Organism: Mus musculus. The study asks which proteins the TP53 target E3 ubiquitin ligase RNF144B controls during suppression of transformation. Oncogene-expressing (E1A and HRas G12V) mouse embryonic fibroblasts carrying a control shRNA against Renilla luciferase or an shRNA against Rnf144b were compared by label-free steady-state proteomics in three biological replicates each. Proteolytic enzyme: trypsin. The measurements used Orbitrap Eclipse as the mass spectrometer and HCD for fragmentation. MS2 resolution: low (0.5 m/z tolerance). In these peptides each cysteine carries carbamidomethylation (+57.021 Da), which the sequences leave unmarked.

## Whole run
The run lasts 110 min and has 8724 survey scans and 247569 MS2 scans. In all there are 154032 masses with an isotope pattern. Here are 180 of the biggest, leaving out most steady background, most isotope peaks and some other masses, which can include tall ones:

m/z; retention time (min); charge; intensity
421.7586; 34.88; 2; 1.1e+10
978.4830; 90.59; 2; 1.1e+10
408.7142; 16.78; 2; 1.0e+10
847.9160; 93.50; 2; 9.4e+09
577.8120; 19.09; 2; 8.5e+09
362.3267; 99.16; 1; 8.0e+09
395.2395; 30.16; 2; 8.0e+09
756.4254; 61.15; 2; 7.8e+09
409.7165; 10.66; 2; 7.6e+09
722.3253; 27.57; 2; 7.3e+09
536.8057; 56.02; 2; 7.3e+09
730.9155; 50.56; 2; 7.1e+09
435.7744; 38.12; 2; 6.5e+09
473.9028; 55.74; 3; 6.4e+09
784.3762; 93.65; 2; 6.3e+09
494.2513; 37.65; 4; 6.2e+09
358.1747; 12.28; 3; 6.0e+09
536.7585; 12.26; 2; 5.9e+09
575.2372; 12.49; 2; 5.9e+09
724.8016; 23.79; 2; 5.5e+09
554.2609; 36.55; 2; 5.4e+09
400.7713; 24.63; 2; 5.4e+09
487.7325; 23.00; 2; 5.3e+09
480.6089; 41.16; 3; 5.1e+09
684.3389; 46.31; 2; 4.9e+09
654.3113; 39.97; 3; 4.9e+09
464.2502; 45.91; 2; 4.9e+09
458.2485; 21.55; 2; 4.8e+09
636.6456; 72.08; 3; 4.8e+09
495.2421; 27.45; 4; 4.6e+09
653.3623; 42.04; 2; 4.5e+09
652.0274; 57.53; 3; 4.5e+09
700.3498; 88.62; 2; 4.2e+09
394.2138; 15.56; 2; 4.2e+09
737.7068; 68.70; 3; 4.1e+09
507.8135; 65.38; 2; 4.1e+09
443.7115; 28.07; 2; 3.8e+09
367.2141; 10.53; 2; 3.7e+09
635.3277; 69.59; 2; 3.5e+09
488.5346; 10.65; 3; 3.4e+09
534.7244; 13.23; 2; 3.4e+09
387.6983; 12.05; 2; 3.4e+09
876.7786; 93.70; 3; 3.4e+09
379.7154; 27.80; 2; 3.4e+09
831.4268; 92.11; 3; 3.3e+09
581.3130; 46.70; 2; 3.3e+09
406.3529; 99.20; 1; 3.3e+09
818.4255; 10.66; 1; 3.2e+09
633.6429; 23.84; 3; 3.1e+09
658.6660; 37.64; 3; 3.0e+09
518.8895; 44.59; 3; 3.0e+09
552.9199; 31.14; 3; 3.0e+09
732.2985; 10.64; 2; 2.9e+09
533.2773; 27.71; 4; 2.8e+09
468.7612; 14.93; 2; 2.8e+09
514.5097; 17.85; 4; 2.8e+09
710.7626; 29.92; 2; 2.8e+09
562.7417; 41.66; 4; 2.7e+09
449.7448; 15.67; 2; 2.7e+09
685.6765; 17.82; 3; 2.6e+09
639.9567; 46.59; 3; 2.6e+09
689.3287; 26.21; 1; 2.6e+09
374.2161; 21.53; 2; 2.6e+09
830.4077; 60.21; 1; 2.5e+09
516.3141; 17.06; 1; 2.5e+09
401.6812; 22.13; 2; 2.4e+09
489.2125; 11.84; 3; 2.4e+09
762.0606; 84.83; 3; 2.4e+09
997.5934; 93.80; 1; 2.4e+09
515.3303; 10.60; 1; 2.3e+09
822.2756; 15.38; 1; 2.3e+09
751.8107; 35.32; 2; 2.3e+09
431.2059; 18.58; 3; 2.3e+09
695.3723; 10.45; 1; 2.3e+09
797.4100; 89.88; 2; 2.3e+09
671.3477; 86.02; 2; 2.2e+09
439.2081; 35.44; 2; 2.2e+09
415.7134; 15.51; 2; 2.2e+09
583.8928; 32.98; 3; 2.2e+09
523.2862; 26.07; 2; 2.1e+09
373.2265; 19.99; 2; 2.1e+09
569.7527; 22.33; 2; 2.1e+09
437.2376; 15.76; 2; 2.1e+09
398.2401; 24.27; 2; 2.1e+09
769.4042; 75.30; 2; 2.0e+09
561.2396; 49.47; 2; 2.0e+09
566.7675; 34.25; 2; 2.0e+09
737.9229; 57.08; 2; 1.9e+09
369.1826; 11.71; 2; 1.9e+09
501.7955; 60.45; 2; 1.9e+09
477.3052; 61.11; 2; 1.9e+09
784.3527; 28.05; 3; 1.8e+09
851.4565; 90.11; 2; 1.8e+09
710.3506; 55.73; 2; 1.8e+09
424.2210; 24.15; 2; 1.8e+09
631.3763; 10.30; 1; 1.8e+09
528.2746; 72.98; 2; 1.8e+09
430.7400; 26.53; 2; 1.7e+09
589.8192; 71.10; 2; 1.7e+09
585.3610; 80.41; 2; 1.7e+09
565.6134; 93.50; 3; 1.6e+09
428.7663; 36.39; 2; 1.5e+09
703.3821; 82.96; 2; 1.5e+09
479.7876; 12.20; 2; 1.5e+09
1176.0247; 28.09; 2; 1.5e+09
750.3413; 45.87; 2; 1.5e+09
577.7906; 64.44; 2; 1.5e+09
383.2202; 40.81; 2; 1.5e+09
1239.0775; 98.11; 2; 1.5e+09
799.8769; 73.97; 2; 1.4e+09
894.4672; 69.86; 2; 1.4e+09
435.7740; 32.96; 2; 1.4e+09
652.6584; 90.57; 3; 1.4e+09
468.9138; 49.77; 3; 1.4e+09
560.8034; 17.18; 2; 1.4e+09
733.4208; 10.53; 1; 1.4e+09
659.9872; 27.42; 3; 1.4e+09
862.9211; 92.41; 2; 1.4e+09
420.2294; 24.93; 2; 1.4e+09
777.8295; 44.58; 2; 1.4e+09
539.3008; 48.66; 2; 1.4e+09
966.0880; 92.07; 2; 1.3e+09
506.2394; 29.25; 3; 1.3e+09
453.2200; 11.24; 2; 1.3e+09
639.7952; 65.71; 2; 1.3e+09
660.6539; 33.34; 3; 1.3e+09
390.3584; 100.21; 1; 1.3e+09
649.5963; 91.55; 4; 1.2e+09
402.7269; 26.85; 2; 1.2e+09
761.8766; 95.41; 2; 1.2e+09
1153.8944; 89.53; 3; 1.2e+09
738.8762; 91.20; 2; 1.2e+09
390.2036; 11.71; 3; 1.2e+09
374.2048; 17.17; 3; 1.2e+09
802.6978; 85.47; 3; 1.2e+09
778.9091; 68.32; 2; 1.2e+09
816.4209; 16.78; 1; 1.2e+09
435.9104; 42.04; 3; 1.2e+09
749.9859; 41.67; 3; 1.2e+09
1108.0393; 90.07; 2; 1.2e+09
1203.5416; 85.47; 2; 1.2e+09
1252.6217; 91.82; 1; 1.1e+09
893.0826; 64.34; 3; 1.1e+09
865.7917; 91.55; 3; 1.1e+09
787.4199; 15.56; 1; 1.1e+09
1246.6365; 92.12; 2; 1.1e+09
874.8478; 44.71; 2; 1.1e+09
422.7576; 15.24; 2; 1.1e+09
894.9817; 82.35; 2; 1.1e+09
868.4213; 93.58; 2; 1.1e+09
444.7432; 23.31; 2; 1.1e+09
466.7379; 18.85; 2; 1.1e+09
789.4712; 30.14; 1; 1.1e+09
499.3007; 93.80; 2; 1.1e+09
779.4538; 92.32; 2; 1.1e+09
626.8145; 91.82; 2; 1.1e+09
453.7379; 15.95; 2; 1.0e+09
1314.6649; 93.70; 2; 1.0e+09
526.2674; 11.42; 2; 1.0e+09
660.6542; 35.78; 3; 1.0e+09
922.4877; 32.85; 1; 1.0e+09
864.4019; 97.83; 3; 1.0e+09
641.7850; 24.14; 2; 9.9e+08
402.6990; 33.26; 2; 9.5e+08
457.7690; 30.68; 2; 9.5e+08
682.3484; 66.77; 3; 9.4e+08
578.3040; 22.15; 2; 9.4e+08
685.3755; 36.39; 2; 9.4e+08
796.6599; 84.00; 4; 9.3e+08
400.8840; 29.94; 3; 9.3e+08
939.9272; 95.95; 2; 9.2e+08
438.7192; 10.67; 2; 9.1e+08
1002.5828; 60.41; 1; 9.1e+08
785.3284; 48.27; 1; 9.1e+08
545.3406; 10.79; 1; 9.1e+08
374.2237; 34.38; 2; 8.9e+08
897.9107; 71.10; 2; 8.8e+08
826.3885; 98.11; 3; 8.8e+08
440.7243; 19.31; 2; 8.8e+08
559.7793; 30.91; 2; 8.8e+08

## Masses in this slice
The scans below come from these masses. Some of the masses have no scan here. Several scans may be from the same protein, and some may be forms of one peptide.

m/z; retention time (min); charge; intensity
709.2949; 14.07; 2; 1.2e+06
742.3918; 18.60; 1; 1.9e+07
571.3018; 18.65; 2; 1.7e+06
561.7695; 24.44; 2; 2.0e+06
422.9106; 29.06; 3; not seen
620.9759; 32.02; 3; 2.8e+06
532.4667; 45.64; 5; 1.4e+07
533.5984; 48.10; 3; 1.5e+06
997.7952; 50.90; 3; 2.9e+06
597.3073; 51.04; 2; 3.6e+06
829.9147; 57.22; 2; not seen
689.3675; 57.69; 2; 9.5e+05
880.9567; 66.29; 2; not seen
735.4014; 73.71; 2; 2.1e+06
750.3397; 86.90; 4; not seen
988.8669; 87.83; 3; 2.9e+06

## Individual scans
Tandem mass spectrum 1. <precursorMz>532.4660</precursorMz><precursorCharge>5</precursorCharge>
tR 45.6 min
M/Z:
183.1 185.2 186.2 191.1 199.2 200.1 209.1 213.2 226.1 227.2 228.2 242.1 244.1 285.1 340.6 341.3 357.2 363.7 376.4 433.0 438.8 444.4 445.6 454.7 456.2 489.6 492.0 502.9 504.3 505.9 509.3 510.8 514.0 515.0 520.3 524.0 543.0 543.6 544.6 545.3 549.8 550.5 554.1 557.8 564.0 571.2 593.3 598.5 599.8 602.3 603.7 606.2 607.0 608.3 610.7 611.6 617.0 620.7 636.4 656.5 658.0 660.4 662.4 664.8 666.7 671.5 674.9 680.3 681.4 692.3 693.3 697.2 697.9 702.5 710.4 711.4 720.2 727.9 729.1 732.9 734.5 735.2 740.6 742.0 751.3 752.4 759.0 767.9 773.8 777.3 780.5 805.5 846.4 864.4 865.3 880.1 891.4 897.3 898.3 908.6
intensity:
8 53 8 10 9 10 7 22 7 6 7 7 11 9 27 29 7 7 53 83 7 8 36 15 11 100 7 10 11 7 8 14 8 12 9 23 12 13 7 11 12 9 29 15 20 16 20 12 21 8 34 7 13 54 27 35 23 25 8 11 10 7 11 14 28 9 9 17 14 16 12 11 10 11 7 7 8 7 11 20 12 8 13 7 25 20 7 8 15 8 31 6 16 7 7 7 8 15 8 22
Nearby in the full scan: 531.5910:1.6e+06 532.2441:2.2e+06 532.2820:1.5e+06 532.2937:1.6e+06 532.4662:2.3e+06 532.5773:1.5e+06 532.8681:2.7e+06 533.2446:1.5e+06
Peaks accounted for: y8 2+ at 489.6 | y7 2+ at 433.0 | y6 2+ at 376.4 | a2 at 185.2 | b3 at 341.3 | y6 at 751.3 | b2 at 213.2 | b9 2+ at 564.0 | y5 at 680.3 | y7-H2O at 846.4 | y11 2+ at 674.9 | y2-H2O at 228.2 | y7 at 864.4 | y12 2+ at 710.4
Possible identities:
  VLQVECHPYLAQNELIAHCHAR | secure, 99%

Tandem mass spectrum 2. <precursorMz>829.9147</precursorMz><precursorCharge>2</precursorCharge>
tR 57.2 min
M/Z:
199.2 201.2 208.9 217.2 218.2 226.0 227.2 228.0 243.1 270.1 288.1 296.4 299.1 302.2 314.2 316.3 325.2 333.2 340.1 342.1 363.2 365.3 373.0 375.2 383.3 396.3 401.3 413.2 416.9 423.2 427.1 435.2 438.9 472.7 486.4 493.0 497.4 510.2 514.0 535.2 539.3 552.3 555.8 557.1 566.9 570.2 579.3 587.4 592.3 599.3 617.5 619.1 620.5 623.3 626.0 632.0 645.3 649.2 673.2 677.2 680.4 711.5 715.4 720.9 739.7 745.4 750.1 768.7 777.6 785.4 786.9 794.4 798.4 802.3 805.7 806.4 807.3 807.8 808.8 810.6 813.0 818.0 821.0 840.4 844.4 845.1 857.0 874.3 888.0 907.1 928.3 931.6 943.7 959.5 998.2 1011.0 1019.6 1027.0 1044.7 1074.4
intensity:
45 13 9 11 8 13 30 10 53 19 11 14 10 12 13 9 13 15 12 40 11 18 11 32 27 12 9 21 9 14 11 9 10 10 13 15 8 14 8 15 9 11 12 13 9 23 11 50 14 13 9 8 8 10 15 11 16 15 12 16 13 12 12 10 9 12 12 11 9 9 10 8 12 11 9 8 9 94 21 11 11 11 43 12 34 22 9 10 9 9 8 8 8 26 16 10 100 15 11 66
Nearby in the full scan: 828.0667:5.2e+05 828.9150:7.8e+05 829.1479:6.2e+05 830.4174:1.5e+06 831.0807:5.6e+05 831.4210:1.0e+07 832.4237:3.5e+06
Peaks accounted for: y9 at 1074.4 | y5 at 587.4 | a2 at 199.2 | precursor-H2O 2+ at 821.0 | y7 at 844.4 | y3 at 375.2 | b2 at 227.2 | y8 at 959.5 | b3 at 314.2 | y6 at 715.4 | y2 at 288.1 | b4 at 401.3
Possible identities:
  LLSSIADDEQPDSIR | secure, 99%

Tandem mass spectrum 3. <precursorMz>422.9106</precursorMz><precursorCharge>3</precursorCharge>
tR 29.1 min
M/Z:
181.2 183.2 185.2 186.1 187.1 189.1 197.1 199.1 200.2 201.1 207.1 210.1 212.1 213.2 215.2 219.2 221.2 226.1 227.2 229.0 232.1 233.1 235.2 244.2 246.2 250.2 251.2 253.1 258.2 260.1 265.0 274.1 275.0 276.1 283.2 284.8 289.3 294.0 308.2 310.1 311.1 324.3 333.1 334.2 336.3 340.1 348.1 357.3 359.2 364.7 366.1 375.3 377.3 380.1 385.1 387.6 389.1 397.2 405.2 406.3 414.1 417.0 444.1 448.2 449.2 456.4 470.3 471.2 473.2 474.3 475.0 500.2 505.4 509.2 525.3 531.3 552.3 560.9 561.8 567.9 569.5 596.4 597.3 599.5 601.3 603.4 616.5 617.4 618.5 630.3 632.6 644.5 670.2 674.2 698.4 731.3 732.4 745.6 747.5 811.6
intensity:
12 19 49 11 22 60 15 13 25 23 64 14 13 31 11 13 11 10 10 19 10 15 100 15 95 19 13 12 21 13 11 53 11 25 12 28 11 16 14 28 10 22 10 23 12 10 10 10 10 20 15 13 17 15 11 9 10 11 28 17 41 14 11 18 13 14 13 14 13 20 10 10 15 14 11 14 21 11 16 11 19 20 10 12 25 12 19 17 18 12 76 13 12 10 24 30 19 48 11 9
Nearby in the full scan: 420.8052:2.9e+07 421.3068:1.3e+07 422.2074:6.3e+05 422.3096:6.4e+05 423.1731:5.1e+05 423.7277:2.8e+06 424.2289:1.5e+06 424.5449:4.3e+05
Peaks accounted for: y6 or b6 at 698.4 | a2 at 244.2 | y4 or b4 at 456.4 | b10 2+ at 560.9 | b8 2+ at 475.0 | y7 or b7 at 811.6
Possible identities:
  DRLALELHTAK | probable, 90%

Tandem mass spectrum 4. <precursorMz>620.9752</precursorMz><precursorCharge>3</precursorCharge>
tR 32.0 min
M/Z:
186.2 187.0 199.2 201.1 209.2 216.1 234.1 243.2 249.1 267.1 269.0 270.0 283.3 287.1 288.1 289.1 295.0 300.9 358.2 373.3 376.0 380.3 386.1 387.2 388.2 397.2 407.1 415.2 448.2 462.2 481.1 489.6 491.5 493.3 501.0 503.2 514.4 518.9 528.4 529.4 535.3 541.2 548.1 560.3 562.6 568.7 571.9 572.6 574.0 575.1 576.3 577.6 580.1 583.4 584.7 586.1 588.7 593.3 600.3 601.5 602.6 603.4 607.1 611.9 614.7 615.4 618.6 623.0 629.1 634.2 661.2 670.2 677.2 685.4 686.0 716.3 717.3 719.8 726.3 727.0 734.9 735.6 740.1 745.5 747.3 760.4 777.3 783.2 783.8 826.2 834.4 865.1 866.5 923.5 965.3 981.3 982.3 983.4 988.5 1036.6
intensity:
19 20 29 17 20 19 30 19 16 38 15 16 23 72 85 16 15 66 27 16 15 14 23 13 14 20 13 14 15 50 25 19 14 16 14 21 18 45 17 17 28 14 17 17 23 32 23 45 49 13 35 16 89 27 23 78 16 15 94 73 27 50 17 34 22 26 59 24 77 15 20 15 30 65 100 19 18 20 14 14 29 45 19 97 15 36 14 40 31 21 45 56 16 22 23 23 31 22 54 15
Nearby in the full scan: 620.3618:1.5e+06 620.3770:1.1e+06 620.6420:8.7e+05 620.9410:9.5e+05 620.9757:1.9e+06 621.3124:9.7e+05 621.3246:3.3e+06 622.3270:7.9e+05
Peaks accounted for: y14 2+ at 745.5 | b10 at 988.5 | y5 at 603.4 | b2 at 243.2 | y3-H2O at 373.3 | y16 2+ at 866.5
Possible identities:
  Q[Deamidated]LEGGDTQGTNRVLSER | uncertain, 60%
  QLEGGDTQGTNRVLSER selected as M+1 | outside chance, 15%
  QLEGGDTQGTN[Deamidated]RVLSER | outside chance, 10%

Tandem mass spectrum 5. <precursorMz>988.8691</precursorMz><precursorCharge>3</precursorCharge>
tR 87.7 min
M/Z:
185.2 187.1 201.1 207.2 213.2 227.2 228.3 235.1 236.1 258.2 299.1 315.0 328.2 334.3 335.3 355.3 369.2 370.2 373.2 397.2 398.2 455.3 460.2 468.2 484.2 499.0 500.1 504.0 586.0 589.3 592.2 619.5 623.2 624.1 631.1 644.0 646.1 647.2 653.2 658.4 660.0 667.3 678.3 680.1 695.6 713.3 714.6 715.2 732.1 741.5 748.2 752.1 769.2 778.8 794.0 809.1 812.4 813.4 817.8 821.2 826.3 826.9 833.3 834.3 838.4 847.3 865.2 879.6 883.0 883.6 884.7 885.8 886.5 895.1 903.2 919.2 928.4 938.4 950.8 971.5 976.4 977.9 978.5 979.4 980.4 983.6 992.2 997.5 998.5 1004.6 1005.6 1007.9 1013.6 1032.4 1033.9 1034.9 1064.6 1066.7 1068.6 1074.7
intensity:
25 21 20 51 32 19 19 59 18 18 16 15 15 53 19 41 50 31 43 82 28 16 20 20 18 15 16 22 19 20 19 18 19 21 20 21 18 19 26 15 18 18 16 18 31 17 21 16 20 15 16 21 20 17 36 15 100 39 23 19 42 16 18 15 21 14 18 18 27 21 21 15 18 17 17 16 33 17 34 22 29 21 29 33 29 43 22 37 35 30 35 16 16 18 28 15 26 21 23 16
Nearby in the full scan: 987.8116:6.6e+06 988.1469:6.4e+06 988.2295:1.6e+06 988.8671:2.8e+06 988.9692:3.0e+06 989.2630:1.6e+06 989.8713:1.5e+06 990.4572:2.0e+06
Peaks accounted for: y7 at 812.4 | b4 at 397.2 | b23 3+ at 826.3 | y7 isotope at 813.4 | y9 at 997.5 | y26 3+ or y17 2+ at 950.8 | b17 2+ at 928.4 | b13 2+ at 695.6 | b4 isotope at 398.2 | b10 or y19 2+ at 1064.6 | b14 2+ at 752.1 | y13 2+ at 732.1 | b6 at 623.2 | b12 2+ at 646.1
Possible identities:
  DSGHPETLINLIVLSQHLGKPPEVTNR | secure, 99%

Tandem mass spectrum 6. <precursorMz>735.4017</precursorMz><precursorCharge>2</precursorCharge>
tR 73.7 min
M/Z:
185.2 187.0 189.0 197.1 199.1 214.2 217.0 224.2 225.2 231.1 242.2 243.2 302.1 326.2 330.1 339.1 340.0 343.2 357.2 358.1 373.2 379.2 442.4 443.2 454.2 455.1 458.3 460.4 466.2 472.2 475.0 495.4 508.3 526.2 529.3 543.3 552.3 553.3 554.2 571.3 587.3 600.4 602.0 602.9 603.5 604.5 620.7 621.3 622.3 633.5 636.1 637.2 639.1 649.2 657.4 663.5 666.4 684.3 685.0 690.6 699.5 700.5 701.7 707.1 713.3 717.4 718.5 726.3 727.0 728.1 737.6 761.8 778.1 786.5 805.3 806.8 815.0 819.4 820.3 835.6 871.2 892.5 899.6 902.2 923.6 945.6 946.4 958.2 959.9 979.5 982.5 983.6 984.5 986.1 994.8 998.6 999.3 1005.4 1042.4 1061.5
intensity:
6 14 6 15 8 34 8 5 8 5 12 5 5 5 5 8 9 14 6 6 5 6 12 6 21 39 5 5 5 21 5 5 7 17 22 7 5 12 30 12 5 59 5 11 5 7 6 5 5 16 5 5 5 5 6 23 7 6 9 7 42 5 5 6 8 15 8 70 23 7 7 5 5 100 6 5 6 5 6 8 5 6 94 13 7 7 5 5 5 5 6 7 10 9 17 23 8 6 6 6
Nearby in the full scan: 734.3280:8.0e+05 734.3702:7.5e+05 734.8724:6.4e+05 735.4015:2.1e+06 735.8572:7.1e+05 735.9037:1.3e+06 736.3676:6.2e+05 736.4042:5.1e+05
Peaks accounted for: y8 at 786.5 | y9 at 899.6 | precursor-H2O 2+ at 726.3 | y6 at 600.4 | y7 at 699.5 | b4-NH3 at 455.1 | a2 at 214.2 | b5-NH3 at 554.2 | y10 at 998.6 | y5 at 529.3 | b4 at 472.2 | b4-H2O at 454.2 | y3 at 343.2 | y2 at 187.0 | b5 at 571.3 | b2 at 242.2 | y4 at 442.4 | b5-H2O at 553.3 | b3-NH3 at 340.0 | b2-NH3 at 225.2 | b3-H2O at 339.1 | b6-H2O at 666.4 | a5 at 543.3 | b9-H2O at 923.6 | b3 at 357.2 | b2-H2O at 224.2 | y7 isotope at 700.5
Possible identities:
  QIDDVLSVASVRPA | secure, 99%

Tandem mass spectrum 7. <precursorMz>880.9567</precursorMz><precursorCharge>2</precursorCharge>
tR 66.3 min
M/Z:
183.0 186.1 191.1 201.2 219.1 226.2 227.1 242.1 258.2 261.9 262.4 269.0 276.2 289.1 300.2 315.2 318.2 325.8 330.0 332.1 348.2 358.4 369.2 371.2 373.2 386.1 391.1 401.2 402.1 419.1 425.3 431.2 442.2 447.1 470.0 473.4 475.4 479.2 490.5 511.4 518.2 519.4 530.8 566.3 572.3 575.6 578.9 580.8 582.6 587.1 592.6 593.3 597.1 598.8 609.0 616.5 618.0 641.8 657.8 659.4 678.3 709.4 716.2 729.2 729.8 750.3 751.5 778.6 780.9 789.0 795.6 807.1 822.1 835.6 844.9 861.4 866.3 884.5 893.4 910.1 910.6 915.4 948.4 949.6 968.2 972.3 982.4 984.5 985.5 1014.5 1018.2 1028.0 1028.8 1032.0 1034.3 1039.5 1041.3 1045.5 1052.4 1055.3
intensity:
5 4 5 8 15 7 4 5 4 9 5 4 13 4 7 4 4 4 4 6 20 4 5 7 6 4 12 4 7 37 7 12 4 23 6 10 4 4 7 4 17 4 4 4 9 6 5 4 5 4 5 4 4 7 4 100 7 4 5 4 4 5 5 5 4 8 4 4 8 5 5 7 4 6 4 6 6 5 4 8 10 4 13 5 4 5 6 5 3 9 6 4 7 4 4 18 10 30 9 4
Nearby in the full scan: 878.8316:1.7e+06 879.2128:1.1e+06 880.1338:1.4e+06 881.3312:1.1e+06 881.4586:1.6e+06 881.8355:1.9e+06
Peaks accounted for: y5 at 616.5 | b4 at 419.1 | y9 at 1045.5 | b3 at 348.2 | b5 at 518.2 | b2 at 219.1 | y3 at 391.1 | y2 at 261.9 | b10-H2O at 1014.5 | b2-H2O at 201.2 | y3-H2O at 373.2 | a2 at 191.1 | y6 at 729.2 | b4-H2O at 401.2 | b3-H2O at 330.0
Possible identities:
  AFEAVVVTNTIPQEDK | secure, 99%

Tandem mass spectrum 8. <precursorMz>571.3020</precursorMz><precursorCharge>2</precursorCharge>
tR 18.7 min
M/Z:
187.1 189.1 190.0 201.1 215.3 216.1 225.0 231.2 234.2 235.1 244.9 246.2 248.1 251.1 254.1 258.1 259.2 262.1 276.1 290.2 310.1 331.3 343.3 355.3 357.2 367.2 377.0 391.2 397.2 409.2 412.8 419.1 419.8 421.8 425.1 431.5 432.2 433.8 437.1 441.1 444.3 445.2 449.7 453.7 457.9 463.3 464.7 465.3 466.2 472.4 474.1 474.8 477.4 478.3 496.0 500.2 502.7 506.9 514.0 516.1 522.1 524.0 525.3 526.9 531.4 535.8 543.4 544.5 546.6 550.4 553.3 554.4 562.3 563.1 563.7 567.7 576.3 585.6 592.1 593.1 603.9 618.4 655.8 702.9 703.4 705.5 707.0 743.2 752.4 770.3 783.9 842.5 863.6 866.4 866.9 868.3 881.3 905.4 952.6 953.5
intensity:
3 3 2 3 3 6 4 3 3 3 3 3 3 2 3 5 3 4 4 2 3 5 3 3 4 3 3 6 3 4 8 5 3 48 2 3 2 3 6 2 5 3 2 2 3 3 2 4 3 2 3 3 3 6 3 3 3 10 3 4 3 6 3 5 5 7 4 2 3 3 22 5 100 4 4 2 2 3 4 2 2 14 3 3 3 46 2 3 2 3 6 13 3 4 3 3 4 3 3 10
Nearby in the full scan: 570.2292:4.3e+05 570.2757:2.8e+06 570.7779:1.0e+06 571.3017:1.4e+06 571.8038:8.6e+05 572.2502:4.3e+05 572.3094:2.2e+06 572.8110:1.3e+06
Peaks accounted for: precursor-H2O 2+ at 562.3 | y8 2+ at 421.8 | y7 at 705.5 | y6 at 618.4 | y8 at 842.5 | y10 2+ at 506.9 | y8-H2O 2+ at 412.8 | y5 at 531.4 | y3 at 331.3 | y4 at 444.3 | b2 at 187.1
Possible identities:
  EGIHSSSIGVR | secure, 99%

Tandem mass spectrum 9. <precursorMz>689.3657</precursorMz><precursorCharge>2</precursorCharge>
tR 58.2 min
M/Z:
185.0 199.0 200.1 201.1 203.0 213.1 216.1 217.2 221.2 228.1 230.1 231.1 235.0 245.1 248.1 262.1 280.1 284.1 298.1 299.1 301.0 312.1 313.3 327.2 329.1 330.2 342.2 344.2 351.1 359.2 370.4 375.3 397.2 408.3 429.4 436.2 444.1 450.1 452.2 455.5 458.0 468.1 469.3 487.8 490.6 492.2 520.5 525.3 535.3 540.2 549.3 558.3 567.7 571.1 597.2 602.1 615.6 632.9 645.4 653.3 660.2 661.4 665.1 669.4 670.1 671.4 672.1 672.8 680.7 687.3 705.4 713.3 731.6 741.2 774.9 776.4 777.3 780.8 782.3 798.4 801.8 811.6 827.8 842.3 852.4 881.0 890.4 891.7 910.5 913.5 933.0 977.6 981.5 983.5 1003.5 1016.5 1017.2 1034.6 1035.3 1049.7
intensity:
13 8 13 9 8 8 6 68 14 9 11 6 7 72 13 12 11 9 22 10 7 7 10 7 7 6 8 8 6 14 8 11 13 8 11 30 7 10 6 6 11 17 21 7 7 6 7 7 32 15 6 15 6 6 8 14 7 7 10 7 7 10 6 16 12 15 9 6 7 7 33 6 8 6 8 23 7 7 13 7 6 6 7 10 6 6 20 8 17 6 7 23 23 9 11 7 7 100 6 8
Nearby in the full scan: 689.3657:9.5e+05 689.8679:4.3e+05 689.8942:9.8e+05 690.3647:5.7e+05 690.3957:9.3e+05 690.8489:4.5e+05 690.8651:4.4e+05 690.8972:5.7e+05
Peaks accounted for: y11 at 1034.6 | b2 at 245.1 | a2 at 217.2 | y7 at 705.4 | y5 at 535.3 | y4 at 436.2 | y8 at 776.4 | y10 at 977.6 | b11-H2O at 981.5 | y9 at 890.4 | y2 at 248.1 | b3 at 344.2 | y11-H2O at 1016.5 | y7-H2O at 687.3 | y8 isotope at 777.3 | b8-NH3 at 713.3
Possible identities:
  LMVGSNAGIVGMTK | secure, 99%

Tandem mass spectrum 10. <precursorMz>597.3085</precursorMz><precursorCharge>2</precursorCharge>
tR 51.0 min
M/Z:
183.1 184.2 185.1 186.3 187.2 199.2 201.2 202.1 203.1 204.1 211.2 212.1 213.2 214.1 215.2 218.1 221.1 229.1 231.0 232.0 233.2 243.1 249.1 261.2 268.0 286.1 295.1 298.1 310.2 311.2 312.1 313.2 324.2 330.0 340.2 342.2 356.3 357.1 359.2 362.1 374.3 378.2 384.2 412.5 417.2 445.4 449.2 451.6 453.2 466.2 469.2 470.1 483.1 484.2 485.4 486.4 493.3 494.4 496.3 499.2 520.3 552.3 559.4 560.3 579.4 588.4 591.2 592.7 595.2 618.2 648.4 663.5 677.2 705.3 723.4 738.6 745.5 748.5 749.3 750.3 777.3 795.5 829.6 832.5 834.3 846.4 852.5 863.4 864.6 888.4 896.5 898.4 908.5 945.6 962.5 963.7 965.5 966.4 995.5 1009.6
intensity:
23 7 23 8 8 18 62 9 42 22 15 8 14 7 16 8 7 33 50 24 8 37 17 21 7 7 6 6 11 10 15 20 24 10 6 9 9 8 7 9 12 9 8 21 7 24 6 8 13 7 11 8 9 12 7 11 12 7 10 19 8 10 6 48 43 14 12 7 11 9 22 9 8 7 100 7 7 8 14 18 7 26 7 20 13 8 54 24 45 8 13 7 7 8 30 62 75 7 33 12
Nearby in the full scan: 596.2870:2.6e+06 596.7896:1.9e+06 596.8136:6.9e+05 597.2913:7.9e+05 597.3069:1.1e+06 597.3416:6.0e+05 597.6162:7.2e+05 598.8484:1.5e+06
Peaks accounted for: y7 at 723.4 | y9 at 965.5 | a2 at 201.2 | y8 at 852.5 | y6 at 560.3 | y3-H2O at 243.1 | b2 at 229.1 | b3-H2O at 324.2 | y5 at 445.4 | y3 at 261.2 | b2-H2O at 211.2 | b6 at 749.3 | precursor-H2O 2+ at 588.4 | b4-H2O at 453.2 | y4 at 374.3 | b3 at 342.2 | y7-H2O at 705.3 | y9 isotope at 966.4
Possible identities:
  EVLEYN[Deamidated]ALGGK | secure, 98%

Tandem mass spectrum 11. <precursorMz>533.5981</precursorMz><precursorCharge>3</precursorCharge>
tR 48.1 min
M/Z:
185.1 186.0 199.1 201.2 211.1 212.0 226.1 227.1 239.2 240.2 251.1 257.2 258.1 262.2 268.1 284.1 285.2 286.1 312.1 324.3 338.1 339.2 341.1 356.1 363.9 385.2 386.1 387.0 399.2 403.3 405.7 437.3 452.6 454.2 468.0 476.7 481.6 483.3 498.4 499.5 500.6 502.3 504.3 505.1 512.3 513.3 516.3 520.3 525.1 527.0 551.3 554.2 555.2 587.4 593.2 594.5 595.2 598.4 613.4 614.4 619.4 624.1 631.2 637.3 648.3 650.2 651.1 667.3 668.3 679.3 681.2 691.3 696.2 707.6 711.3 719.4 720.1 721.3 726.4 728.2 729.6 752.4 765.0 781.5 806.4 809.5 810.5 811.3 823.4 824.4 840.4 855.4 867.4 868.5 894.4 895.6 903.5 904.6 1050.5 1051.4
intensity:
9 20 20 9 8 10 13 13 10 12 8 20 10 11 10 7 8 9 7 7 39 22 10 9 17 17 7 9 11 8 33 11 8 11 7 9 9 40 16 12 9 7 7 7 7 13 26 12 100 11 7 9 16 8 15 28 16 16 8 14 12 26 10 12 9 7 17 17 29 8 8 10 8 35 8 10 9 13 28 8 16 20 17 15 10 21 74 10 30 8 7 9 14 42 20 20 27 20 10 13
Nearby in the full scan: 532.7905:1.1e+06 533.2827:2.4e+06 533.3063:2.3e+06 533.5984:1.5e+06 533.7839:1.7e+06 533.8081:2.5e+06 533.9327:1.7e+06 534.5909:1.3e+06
Peaks accounted for: y12 2+ at 707.6 | y10 2+ at 594.5 | y8 at 903.5 | y8 isotope at 904.6 | b2 at 186.0 | y11 2+ at 651.1 | y4 at 520.3 | y2 at 262.2 | y7 at 806.4 | y9 at 1050.5 | y6 at 719.4 | y5 at 648.3 | b6-NH3 at 679.3 | b6 at 696.2 | y4-H2O at 502.3
Possible identities:
  ANLLHFPSAQEEDK | secure, 99%

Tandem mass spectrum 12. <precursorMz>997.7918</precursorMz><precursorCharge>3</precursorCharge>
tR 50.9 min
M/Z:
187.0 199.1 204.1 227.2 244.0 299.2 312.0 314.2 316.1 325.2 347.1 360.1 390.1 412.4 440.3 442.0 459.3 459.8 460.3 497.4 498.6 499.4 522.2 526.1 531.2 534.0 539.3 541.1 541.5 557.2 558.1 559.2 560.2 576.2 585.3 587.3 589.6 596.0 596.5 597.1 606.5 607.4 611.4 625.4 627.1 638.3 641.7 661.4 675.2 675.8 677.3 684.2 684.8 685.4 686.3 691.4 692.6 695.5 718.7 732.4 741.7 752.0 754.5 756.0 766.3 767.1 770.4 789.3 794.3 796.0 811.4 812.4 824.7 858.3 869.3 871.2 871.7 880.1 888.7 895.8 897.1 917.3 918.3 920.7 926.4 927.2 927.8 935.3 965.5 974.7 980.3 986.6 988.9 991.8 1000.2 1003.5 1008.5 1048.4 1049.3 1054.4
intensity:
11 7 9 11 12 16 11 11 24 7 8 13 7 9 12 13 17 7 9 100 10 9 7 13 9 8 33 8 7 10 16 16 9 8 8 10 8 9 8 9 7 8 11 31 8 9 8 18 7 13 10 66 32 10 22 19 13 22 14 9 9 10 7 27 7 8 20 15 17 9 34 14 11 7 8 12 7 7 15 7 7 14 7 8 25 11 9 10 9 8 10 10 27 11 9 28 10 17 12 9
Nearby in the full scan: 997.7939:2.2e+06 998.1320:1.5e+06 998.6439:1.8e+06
Peaks accounted for: y5 at 497.4 | y13 2+ at 684.2 | y8 at 811.4 | y6 at 625.4 | b13 2+ at 756.0 | y9 at 926.4 | b12 2+ at 691.4 | b6 at 661.4 | b8 2+ at 459.3 | b9 at 1048.4 | b3 at 299.2 | b7 at 789.3 | b8 at 917.3 | b9 isotope at 1049.3 | y5 isotope at 498.6 | y10 at 1054.4 | y7 at 754.5 | y3-H2O at 325.2 | b8 isotope at 918.3
Possible identities:
  AVQPHQQQMFGEELPESQDGEQPGPAR selected as M+1 | favoured, 80%
  AVQPHQQQMFGEELPESQ[Deamidated]DGEQPGPAR | outside chance, 5%

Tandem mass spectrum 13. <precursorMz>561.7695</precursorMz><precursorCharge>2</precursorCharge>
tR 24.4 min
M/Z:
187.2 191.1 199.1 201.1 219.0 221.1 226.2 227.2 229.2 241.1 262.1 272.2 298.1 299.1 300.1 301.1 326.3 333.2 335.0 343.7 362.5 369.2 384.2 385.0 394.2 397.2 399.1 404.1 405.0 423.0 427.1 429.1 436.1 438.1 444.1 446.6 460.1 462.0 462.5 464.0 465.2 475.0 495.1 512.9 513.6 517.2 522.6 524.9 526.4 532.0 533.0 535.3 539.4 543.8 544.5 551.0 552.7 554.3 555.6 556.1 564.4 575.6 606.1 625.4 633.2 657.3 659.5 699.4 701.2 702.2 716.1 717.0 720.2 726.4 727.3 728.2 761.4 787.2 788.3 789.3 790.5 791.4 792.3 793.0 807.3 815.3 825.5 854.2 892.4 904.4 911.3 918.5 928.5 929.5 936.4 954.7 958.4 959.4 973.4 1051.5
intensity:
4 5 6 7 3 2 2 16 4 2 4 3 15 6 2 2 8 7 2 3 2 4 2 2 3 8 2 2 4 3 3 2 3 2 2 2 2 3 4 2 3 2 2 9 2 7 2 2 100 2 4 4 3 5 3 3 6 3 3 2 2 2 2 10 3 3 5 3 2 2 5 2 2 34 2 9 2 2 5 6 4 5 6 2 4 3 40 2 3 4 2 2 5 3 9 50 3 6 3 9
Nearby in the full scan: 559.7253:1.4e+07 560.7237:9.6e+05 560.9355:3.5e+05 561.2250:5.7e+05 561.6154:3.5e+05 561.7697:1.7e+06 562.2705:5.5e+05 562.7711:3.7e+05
Peaks accounted for: y9 2+ at 526.4 | y8 at 954.7 | y7 at 825.5 | y6 at 726.4 | b3 at 298.1 | y5 at 625.4 | y8-H2O at 936.4 | y9 at 1051.5 | b4 at 397.2 | y3 at 333.2 | y2 at 262.1 | a4 at 369.2 | b9-H2O at 958.4 | y6 isotope at 727.3
Possible identities:
  APEVTYEADK | secure, 99%

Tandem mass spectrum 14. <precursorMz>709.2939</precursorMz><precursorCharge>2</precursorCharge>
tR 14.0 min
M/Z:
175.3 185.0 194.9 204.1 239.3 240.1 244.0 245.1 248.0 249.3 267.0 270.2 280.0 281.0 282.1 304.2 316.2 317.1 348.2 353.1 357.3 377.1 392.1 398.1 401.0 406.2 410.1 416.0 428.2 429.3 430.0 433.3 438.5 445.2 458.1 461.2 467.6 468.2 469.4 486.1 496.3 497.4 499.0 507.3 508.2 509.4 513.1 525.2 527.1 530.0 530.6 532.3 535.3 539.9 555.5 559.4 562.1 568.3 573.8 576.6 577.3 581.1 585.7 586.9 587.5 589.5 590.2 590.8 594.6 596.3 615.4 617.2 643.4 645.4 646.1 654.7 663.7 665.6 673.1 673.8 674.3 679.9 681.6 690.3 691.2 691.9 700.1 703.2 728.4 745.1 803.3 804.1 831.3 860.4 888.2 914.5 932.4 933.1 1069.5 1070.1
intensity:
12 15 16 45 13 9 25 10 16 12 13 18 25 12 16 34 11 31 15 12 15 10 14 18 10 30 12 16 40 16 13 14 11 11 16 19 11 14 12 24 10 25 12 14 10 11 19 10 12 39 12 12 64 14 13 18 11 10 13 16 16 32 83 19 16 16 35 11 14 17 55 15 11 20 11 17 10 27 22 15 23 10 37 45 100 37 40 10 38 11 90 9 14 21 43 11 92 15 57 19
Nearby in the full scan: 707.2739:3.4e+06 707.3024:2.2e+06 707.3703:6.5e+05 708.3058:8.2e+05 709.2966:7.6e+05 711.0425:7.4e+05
Peaks accounted for: y7 at 932.4 | y6 at 803.3 | y9 2+ at 585.7 | y8 2+ at 535.3 | y8 at 1069.5 | b5 at 615.4 | y5 at 690.3 | b7 at 888.2 | precursor-H2O 2+ at 700.1 | y4 at 530.0 | b6 at 728.4 | y2 at 304.2 | b4 at 486.1 | b2 at 248.0 | y3 at 433.3 | b4-H2O at 468.2 | y1 at 175.3
Possible identities:
  SCTHELCPEER | secure, 99%

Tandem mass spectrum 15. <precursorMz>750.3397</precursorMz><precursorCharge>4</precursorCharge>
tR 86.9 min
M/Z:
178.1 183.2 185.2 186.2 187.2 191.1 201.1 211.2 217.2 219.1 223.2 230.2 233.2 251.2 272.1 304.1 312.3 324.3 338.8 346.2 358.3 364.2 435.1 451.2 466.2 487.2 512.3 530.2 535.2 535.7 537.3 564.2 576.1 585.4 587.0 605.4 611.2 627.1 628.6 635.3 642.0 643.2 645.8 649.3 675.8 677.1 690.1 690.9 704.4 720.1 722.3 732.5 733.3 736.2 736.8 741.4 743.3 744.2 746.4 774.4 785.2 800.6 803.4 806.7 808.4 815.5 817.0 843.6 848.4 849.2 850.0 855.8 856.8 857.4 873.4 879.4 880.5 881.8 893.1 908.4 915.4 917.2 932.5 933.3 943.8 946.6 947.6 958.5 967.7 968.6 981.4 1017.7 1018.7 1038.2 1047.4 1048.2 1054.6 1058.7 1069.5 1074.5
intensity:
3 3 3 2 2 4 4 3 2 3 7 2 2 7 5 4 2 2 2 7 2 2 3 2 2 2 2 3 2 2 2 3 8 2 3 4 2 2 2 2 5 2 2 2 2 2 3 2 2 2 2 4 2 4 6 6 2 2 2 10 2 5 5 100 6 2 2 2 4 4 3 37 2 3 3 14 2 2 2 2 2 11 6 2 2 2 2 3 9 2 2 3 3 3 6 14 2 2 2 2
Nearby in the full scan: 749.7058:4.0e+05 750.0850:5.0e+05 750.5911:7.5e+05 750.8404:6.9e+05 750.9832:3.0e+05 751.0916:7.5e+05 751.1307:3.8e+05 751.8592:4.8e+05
Compared with scan 14, this peptide measures about 1580.76 Da heavier. Shared peaks include scan 14's y2, y4, y6 and y7.
Peaks accounted for: y19 3+ at 806.7 | y20 3+ at 855.8 | y21 3+ at 879.4 | y14 2+ at 917.2 | b7-H2O or y18 3+ at 774.4 | y15 2+ at 967.7 | b2 at 251.2 | a2 at 223.2 | y7 at 932.5 | y6 at 803.4 | y2 at 304.1 | y13 2+ at 848.4 | b4 at 435.1 | y4 at 530.2 | b3 at 364.2 | y7 isotope at 933.3
Possible identities:
  YSIAFPLLCTHFMSCTHELCPEER | secure, 99%

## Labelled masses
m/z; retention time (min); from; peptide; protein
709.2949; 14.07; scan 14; SCTHELCPEER; Nckap1
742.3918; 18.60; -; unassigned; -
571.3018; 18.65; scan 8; EGIHSSSIGVR; Heatr3
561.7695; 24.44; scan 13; APEVTYEADK; Mrpl38
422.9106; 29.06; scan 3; DRLALELHTAK; Pcnt
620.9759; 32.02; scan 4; Q[Deamidated]LEGGDTQGTNRVLSER (modification uncertain); Setd1a
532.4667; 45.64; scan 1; VLQVECHPYLAQNELIAHCHAR; Akr1a1
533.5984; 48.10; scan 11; ANLLHFPSAQEEDK; Tp53bp1
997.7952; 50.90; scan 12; AVQPHQQQMFGEELPESQDGEQPGPAR selected as M+1 (modification uncertain); Ctdp1
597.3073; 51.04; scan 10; EVLEYN[Deamidated]ALGGK; Fdps
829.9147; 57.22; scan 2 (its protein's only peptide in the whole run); LLSSIADDEQPDSIR; Adat1 (rests on one peptide)
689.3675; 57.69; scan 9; LMVGSNAGIVGMTK; Gtpbp1
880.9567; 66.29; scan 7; AFEAVVVTNTIPQEDK; Prps2
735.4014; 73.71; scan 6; QIDDVLSVASVRPA; Akr1a1
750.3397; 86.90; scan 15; YSIAFPLLCTHFMSCTHELCPEER; Nckap1
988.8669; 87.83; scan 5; DSGHPETLINLIVLSQHLGKPPEVTNR; Cope

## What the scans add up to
- Scans 1 and 6: 2 peptides of Aldo-keto reductase family 1 member A1 (Akr1a1, Q9JII6). These scans cover residues 168-203 of its 325 residues.
- Scans 14 and 15: 2 peptides of Nck-associated protein 1 (Nckap1, P28660). These scans cover residues 565-588 of its 1128 residues.